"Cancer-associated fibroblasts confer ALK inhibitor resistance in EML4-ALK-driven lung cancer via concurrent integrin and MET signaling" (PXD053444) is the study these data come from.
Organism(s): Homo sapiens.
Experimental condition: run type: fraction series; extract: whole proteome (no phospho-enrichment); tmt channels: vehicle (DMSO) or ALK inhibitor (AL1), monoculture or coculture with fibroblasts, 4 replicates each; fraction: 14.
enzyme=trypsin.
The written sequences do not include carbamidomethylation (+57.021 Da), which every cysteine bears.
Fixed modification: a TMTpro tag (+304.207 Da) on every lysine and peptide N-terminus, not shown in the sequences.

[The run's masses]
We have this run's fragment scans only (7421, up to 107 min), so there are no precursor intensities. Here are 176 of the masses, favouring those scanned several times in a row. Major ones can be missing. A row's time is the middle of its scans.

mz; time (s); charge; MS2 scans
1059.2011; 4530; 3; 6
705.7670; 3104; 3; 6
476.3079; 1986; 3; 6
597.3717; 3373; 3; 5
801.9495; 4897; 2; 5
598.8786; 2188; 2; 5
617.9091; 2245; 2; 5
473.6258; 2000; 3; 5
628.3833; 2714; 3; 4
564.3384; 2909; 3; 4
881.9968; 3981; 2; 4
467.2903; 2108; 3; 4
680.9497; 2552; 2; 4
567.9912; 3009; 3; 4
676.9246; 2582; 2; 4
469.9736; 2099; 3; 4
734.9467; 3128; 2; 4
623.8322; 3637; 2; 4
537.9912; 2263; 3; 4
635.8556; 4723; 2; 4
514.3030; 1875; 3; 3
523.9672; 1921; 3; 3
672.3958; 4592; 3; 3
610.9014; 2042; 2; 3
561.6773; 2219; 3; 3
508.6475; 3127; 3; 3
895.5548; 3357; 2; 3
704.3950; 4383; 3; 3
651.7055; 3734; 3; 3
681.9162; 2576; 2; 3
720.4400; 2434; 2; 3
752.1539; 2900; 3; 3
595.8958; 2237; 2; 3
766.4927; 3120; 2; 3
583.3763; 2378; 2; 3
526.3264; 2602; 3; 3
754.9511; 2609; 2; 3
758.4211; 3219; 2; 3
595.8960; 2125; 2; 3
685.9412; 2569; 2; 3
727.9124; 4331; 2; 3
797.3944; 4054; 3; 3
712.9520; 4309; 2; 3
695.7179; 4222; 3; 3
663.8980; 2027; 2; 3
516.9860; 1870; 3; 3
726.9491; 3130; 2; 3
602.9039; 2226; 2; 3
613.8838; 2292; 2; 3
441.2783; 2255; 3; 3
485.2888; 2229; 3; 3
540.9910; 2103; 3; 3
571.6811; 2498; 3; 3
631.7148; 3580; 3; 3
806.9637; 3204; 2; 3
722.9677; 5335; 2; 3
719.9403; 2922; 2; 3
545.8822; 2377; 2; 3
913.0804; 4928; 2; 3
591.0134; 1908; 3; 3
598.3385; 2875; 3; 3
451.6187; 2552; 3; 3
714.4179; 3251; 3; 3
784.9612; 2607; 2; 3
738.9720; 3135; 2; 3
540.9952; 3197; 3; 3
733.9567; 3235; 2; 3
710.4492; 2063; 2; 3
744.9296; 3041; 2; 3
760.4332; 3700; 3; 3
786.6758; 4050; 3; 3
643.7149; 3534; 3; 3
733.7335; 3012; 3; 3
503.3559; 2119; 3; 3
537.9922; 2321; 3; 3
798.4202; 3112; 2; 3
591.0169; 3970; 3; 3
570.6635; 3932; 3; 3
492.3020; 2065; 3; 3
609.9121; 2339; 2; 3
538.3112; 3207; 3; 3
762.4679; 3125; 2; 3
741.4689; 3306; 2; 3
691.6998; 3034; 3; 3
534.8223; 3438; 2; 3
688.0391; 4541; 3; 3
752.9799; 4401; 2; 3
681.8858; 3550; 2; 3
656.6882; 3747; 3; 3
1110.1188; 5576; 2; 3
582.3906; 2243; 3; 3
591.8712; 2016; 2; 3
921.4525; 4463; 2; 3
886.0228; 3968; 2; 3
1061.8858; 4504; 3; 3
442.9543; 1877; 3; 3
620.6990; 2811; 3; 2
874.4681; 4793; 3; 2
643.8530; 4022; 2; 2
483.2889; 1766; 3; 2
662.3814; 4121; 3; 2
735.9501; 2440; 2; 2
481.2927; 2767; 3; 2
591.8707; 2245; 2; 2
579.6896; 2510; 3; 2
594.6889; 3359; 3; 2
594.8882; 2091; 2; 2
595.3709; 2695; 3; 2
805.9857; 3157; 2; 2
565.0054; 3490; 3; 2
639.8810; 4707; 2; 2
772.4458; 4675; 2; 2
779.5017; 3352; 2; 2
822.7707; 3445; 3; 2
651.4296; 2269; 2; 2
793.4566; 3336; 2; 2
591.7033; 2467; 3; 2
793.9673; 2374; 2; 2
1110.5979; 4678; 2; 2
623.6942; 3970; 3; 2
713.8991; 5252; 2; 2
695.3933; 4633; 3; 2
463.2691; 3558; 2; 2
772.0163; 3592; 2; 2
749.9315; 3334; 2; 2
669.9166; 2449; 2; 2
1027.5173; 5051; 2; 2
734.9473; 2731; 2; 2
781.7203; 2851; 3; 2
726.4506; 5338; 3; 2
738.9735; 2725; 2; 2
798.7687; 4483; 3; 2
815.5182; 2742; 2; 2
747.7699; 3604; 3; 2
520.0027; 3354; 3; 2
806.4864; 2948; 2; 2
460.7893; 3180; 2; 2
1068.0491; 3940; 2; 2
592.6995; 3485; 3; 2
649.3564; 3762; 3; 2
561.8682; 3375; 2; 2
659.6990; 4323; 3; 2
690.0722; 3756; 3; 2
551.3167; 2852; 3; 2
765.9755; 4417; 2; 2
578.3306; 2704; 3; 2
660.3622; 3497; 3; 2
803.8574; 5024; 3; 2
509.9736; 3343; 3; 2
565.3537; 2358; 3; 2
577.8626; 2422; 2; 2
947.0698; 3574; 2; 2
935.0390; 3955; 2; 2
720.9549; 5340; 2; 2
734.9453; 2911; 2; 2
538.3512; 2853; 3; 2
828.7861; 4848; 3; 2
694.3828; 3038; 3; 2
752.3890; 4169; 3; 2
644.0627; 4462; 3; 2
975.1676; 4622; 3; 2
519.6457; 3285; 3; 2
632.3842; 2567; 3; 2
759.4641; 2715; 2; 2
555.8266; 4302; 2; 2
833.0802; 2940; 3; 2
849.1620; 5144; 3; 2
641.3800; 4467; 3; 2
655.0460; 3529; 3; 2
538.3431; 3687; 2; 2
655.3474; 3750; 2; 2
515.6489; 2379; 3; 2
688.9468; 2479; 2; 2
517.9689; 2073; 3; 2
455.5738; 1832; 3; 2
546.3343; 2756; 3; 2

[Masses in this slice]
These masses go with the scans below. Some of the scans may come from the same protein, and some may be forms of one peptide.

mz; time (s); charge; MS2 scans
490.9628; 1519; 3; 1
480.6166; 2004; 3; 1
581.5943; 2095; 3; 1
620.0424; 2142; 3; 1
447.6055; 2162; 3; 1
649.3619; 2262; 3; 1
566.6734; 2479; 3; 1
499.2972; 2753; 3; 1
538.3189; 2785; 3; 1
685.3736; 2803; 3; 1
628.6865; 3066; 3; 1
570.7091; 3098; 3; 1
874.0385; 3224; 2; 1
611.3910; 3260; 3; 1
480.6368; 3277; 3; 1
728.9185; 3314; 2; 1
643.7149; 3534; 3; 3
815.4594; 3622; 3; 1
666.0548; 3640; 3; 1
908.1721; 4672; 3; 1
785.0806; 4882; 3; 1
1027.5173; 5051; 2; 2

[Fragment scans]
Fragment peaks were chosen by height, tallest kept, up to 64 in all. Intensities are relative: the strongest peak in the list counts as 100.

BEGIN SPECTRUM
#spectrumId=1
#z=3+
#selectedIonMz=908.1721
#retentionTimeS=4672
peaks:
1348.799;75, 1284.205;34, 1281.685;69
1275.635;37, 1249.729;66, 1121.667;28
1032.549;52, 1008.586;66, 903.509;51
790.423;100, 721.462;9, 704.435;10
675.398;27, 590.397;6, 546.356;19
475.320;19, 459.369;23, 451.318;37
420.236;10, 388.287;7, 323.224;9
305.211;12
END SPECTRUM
Peak assignments: 451.318 y(1) +K, 721.462 y(3) +NR, 1008.586 y(5) +TW, 1121.667 y(6) +I, 1249.729 y(7) +Q, 1348.799 y(8) +V, 475.320 b(2) +GL, 546.356 b(3) +A, 675.398 b(4) +E, 790.423 b(5) +D, 903.509 b(6) +I, 1032.549 b(7) +E, 1275.635 b(9) +NE, 590.397 y(2)-NH3, 704.435 y(3)-NH3, 305.211 cleaved tag
Proposed peptides:
* GLAEDIENEVVQITWNRK, 0.99

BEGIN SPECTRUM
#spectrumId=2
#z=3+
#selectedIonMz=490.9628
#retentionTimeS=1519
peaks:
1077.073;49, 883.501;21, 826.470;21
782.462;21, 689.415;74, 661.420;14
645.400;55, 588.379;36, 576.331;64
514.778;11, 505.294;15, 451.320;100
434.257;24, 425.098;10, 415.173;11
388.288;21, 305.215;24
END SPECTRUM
Peak assignments: 451.320 y(1) +K, 588.379 y(2) +H, 645.400 y(3) +G, 782.462 y(4) +H, 434.257 b(1) +E, 505.294 b(2) +A, 576.331 b(3) +A, 689.415 b(4) +L, 826.470 b(5) +H, 883.501 b(6) +G, 661.420 a(4), 305.215 cleaved tag
Proposed peptides:
* EAALHGHK, 0.99

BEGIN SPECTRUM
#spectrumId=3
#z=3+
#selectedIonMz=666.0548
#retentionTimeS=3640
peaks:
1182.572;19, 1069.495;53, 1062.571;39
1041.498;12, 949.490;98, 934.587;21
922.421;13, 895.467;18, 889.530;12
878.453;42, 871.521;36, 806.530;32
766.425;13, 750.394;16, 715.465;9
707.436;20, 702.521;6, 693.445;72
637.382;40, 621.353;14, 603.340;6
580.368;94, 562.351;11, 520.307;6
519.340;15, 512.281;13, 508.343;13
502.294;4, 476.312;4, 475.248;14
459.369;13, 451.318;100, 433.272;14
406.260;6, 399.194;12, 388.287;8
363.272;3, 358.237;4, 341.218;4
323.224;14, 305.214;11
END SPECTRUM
Peak assignments: 451.318 y(1) +K, 693.445 y(3) +LE, 806.530 y(4) +L, 934.587 y(5) +Q, 433.272 b(1) +Q, 520.307 b(2) +S, 621.353 b(3) +T, 750.394 b(4) +E, 878.453 b(5) +Q, 949.490 b(6) +A, 1062.571 b(7) +I, 562.351 y(2)-H2O, 502.294 b(2)-H2O, 603.340 b(3)-H2O, 305.214 cleaved tag
Proposed peptides:
* QSTEQAIQLLEK, 0.99

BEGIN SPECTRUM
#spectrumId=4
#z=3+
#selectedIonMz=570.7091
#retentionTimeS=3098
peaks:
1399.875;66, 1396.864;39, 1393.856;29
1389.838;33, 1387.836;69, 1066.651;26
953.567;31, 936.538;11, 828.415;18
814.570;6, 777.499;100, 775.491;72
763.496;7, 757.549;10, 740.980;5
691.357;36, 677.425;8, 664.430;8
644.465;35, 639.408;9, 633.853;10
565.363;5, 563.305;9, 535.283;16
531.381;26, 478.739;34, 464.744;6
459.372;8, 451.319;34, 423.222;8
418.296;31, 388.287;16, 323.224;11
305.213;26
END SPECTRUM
Peak assignments: 451.319 y(1) +K, 953.567 y(6), 1066.651 y(7) +I, 418.296 b(1) +L, 531.381 b(2) +L, 644.465 b(3) +I, 757.549 b(4) +I, 814.570 b(5) +G, 677.425 y(3)-NH3, 936.538 y(6)-NH3, 305.213 cleaved tag
Proposed peptides:
* LLIIGTTSRK, 0.99

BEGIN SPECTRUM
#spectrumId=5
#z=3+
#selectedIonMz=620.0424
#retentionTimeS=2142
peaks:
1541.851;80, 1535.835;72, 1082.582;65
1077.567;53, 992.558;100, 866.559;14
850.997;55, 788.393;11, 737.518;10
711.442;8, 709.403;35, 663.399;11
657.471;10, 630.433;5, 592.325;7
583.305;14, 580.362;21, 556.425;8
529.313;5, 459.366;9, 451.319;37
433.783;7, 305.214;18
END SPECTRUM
Peak assignments: 451.319 y(1) +K, 580.362 y(2) +E, 709.403 y(3) +E, 992.558 y(6) +PSV, 737.518 b(1) +K, 866.559 b(2) +E, 433.783 b(2)^2+, 305.214 cleaved tag
Proposed peptides:
* KEPSVEEK, 0.98

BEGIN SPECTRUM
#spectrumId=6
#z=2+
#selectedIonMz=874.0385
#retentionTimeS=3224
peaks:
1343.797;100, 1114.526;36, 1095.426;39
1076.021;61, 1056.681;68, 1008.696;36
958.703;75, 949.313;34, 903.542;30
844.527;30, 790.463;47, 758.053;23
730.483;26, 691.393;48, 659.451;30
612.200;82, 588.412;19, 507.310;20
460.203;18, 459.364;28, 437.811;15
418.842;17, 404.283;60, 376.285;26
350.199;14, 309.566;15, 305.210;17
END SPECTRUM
Peak assignments: none
Proposed peptides: not identified

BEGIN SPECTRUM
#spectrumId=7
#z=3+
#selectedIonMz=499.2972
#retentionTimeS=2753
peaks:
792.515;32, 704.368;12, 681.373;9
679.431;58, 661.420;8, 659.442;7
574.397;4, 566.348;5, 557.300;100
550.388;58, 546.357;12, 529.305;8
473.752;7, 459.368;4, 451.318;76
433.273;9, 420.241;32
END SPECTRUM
Peak assignments: 451.318 y(1) +K, 550.388 y(2) +V, 679.431 y(3) +E, 792.515 y(4) +L, 420.241 b(1) +D, 557.300 b(2) +H, 704.368 b(3) +F, 473.752 b(5)^2+ +LE, 661.420 y(3)-H2O, 529.305 a(2)
Proposed peptides:
* DHFLEVK, 0.99

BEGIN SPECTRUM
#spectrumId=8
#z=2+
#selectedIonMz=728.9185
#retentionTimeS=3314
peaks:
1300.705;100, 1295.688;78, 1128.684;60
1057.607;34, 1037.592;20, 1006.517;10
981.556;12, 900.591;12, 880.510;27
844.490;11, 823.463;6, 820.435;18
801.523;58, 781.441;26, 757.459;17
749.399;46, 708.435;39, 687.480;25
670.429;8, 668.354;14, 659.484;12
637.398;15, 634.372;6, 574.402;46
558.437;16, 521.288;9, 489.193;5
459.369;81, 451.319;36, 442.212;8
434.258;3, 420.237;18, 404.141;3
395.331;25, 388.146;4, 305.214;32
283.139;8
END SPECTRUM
Peak assignments: 451.319 y(1) +K, 637.398 y(2) +W, 708.435 y(3) +A, 823.463 y(4) +D, 1037.592 y(6) +TL, 420.237 b(1) +D, 521.288 b(2) +T, 634.372 b(3) +L, 749.399 b(4) +D, 820.435 b(5) +A, 1006.517 b(6) +W, 305.214 cleaved tag
Proposed peptides:
* DTLDAWK, 0.99

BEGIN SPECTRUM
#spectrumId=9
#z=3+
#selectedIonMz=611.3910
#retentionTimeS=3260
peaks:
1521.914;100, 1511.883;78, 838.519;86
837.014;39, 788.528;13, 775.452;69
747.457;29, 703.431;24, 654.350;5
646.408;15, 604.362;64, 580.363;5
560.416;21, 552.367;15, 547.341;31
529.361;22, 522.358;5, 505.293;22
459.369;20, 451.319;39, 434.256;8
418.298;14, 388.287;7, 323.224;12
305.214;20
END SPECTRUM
Peak assignments: none
Proposed peptides: none found

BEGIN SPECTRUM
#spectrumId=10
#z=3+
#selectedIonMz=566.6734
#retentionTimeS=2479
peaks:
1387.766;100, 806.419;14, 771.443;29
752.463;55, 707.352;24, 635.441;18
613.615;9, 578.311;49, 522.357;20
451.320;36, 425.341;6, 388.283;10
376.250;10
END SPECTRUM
Peak assignments: 451.320 y(1) +K, 522.357 y(2) +A, 635.441 y(3) +L, 376.250 b(1) +A, 578.311 b(3) +SD, 707.352 b(4) +E, 806.419 b(5) +V
Proposed peptides:
* ASDEVTRLAK, 0.99

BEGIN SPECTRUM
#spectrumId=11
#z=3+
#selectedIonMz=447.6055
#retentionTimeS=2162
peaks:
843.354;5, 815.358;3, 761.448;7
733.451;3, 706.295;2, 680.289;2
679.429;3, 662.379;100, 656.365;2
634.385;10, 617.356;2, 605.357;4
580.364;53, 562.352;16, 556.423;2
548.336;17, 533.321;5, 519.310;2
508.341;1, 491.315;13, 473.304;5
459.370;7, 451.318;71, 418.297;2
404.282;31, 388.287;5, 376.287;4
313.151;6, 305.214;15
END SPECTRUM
Peak assignments: 451.318 y(1) +K, 580.364 y(2) +E, 679.429 y(3) +V, 404.282 b(1) +V, 491.315 b(2) +S, 548.336 b(3) +G, 662.379 b(4) +N, 761.448 b(5) +V, 562.352 y(2)-H2O, 473.304 b(2)-H2O, 376.287 a(1), 634.385 a(4), 733.451 a(5), 305.214 cleaved tag
Proposed peptides:
* VSGNVEK, 0.99

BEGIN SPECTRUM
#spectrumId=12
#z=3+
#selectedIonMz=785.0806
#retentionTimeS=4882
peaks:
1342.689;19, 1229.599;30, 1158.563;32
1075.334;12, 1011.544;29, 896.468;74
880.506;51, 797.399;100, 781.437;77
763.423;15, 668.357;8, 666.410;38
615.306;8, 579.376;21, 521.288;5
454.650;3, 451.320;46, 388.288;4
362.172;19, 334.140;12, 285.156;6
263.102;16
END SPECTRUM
Peak assignments: 451.320 y(1) +K, 579.376 y(2) +Q, 666.410 y(3) +S, 781.437 y(4) +D, 880.506 y(5) +V, 1011.544 y(6) +M, 521.288 b(2) +TD, 668.357 b(3) +F, 797.399 b(4) +E, 896.468 b(5) +V, 1158.563 b(7) +FD, 1229.599 b(8) +A, 1342.689 b(9) +L, 763.423 y(4)-H2O, 263.102 int. DF, 334.140 int. FDA, 362.172 int. VFD
Proposed peptides:
* TDFEVFDALMVDSQK, 0.99

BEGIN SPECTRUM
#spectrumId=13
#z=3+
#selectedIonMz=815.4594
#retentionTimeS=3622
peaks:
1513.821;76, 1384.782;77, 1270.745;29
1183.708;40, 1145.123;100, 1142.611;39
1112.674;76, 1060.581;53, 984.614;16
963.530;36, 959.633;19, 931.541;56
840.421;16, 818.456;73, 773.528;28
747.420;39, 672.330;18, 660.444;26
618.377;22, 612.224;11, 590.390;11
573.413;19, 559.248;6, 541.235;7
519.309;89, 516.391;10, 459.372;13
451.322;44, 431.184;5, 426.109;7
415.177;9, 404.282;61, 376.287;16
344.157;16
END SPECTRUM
Peak assignments: 451.322 y(1) +K, 984.614 y(5), 1112.674 y(7) +GA, 1183.708 y(8) +A, 1270.745 y(9) +S, 1384.782 y(10) +N, 1513.821 y(11) +E, 963.530 y(15)^2+, 404.282 b(1) +V, 519.309 b(2) +D, 618.377 b(3) +V, 747.420 b(4) +E, 818.456 b(5) +A, 931.541 b(6) +L, 1060.581 b(7) +E, 376.287 a(1)
Proposed peptides:
* VDVEALENSAGATYIRK, 0.99

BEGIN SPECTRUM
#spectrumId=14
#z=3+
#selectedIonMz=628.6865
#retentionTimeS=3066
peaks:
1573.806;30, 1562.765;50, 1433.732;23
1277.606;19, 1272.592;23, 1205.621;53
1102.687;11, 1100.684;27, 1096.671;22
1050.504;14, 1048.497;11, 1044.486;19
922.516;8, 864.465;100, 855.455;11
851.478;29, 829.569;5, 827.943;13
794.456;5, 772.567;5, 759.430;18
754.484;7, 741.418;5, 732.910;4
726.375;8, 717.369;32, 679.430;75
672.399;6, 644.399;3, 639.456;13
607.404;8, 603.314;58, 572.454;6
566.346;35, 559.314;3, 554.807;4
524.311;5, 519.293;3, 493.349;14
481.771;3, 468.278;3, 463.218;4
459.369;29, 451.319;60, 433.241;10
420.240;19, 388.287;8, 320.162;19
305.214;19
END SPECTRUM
Peak assignments: 451.319 y(1) +K, 566.346 y(2) +D, 679.430 y(3) +L, 794.456 y(4) +D, 851.478 y(5) +G, 922.516 y(6) +A, 732.910 y(10)^2+, 420.240 b(1) +D, 481.771 b(5)^2+, 1205.621 b(8) +AGD, 603.314 b(8)^2+, 1433.732 b(10) +LD, 717.369 b(10)^2+, 559.314 b(2)-NH3, 672.399 b(3)-NH3, 759.430 b(4)-NH3, 305.214 cleaved tag
Proposed peptides:
* DRISWAGDLDK, 0.99

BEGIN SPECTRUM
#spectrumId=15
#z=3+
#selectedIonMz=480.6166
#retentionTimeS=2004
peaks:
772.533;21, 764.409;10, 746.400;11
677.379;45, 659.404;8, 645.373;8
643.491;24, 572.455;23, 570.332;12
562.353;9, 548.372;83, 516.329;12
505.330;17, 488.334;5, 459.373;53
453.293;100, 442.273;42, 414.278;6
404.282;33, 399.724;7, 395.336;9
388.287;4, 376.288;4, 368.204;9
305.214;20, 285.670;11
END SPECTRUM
Peak assignments: 548.372 y(2) +PK, 404.282 b(1) +V, 505.330 b(2) +T, 562.353 b(3) +G, 677.379 b(4) +D, 764.409 b(5) +S, 659.404 y(3)-NH3, 746.400 b(5)-H2O, 376.288 a(1), 305.214 cleaved tag
Proposed peptides:
* VTGDSQPK, 0.99

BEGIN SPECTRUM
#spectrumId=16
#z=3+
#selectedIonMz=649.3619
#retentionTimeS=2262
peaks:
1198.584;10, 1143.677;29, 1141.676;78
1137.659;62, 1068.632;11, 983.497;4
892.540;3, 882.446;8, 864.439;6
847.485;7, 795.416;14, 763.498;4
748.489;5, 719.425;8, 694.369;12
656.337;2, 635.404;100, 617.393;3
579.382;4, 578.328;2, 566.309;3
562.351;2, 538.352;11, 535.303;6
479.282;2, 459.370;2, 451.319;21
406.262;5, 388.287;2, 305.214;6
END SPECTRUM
Peak assignments: 451.319 y(1) +K, 538.352 y(2) +S, 635.404 y(3) +P, 748.489 y(4) +L, 479.282 b(2) +SS, 566.309 b(3) +S, 694.369 b(4) +Q, 795.416 b(5) +T, 882.446 b(6) +S, 983.497 b(7) +T, 1198.584 b(9) +SQ, 617.393 y(3)-H2O, 864.439 b(6)-H2O, 305.214 cleaved tag
Proposed peptides:
* SSSQTSTSQLPSK, 0.99

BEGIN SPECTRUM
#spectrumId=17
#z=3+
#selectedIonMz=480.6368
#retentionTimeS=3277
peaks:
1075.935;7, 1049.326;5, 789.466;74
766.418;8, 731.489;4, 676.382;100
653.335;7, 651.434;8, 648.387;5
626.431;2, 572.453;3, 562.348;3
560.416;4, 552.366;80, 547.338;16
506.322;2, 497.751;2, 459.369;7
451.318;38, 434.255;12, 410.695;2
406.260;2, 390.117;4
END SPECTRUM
Peak assignments: 451.318 y(1) +K, 552.366 y(2) +T, 651.434 y(3) +V, 434.255 b(1) +E, 547.338 b(2) +L, 676.382 b(3) +E, 789.466 b(4) +L, 406.260 a(1), 648.387 a(3)
Proposed peptides:
* ELELVTK, 0.99

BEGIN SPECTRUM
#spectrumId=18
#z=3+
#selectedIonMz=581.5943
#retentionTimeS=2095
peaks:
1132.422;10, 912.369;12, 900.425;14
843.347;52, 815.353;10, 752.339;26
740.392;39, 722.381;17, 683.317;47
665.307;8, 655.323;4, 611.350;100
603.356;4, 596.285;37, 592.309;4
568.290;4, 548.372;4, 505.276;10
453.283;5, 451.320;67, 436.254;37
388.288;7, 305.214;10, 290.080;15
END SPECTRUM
Peak assignments: 451.320 y(1) +K, 611.350 y(2) +C, 740.392 y(3) +E, 900.425 y(4) +C, 436.254 b(1) +M, 596.285 b(2) +C, 683.317 b(3) +S, 843.347 b(4) +C, 1132.422 b(6) +CE, 722.381 y(3)-H2O, 665.307 b(3)-H2O, 568.290 a(2), 655.323 a(3), 815.353 a(4), 290.080 int. CE, 305.214 cleaved tag
Proposed peptides:
* MCSCCECK, 0.99

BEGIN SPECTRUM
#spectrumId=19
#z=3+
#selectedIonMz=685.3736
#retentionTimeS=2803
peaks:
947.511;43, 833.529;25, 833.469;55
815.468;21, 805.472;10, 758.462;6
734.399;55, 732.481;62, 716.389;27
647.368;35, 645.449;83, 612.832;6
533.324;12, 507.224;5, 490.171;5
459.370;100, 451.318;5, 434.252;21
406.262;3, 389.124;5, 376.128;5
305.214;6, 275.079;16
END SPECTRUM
Peak assignments: none
Proposed peptides: not identified

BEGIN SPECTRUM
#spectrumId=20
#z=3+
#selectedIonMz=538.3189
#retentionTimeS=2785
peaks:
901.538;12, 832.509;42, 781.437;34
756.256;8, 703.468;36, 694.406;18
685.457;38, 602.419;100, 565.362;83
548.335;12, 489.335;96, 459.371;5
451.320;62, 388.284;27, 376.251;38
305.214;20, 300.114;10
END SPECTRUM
Peak assignments: 451.320 y(1) +K, 565.362 y(2) +N, 694.406 y(3) +E, 781.437 y(4) +S, 376.251 b(1) +A, 489.335 b(2) +I, 602.419 b(3) +L, 703.468 b(4) +T, 832.509 b(5) +E, 548.335 y(2)-NH3, 685.457 b(4)-H2O, 901.538 b(6)-H2O, 305.214 cleaved tag
Proposed peptides:
* AILTESENK, 0.99

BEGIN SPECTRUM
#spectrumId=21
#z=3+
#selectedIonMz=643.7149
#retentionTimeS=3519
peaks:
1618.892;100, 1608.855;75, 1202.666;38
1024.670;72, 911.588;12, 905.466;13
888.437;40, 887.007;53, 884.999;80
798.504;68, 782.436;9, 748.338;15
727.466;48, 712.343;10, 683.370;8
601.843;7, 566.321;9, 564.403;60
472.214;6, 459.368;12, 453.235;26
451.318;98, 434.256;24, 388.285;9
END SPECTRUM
Peak assignments: 451.318 y(1) +K, 564.403 y(2) +L, 727.466 y(3) +Y, 798.504 y(4) +A, 911.588 y(5) +I, 1024.670 y(6) +L, 434.256 b(1) +E, 905.466 b(5), 453.235 b(5)^2+, 566.321 b(7)^2+ +LI, 1202.666 b(8) +A, 601.843 b(8)^2+, 683.370 b(9)^2+ +Y, 888.437 b(5)-NH3, 472.214 int. ERAD
Proposed peptides:
* EERADLIAYLK, 0.99

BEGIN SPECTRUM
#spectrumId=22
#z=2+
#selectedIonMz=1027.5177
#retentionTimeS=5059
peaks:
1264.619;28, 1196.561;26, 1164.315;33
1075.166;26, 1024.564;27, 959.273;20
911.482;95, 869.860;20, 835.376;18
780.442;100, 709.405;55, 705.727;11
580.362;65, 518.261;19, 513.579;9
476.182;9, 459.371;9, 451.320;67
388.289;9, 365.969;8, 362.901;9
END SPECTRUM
Peak assignments: none
Proposed peptides: unassigned

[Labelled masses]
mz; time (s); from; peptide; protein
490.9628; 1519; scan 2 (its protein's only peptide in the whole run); EAALHGHK; RAB34 (rests on one peptide)
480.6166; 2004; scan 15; VTGDSQPK; SRP72
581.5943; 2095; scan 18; MCSCCECK; COL6A1
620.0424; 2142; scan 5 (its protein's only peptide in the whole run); KEPSVEEK; HDGFL2 (rests on one peptide)
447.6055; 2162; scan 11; VSGNVEK; CSE1L
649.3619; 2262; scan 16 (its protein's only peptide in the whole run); SSSQTSTSQLPSK; CDKN2AIP (rests on one peptide)
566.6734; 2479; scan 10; ASDEVTRLAK; VCL
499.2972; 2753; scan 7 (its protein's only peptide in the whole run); DHFLEVK; CEMIP (rests on one peptide)
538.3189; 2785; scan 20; AILTESENK; GOLGA4
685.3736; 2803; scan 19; no label; -
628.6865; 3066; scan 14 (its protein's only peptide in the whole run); DRISWAGDLDK; MPZL1 (rests on one peptide)
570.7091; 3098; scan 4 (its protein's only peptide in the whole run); LLIIGTTSRK; NSF (rests on one peptide)
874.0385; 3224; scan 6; no label; -
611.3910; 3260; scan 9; no label; -
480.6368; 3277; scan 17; ELELVTK; HEXA
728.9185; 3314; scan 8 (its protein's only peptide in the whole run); DTLDAWK; DNAJC13 (rests on one peptide)
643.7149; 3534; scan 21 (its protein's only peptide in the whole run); EERADLIAYLK; CYCS (rests on one peptide)
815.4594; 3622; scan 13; VDVEALENSAGATYIRK; SRP72
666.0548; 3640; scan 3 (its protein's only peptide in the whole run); QSTEQAIQLLEK; IDS (rests on one peptide)
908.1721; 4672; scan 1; GLAEDIENEVVQITWNRK; EFTUD2
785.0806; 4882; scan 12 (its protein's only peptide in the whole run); TDFEVFDALMVDSQK; PRKAB1 (rests on one peptide)
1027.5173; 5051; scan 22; no label; -

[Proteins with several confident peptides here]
- Scans 13 and 15: 2 peptides of Signal recognition particle subunit SRP72 (SRP72, O76094). These scans cover residues 516-532 and 537-544 of its 671 residues.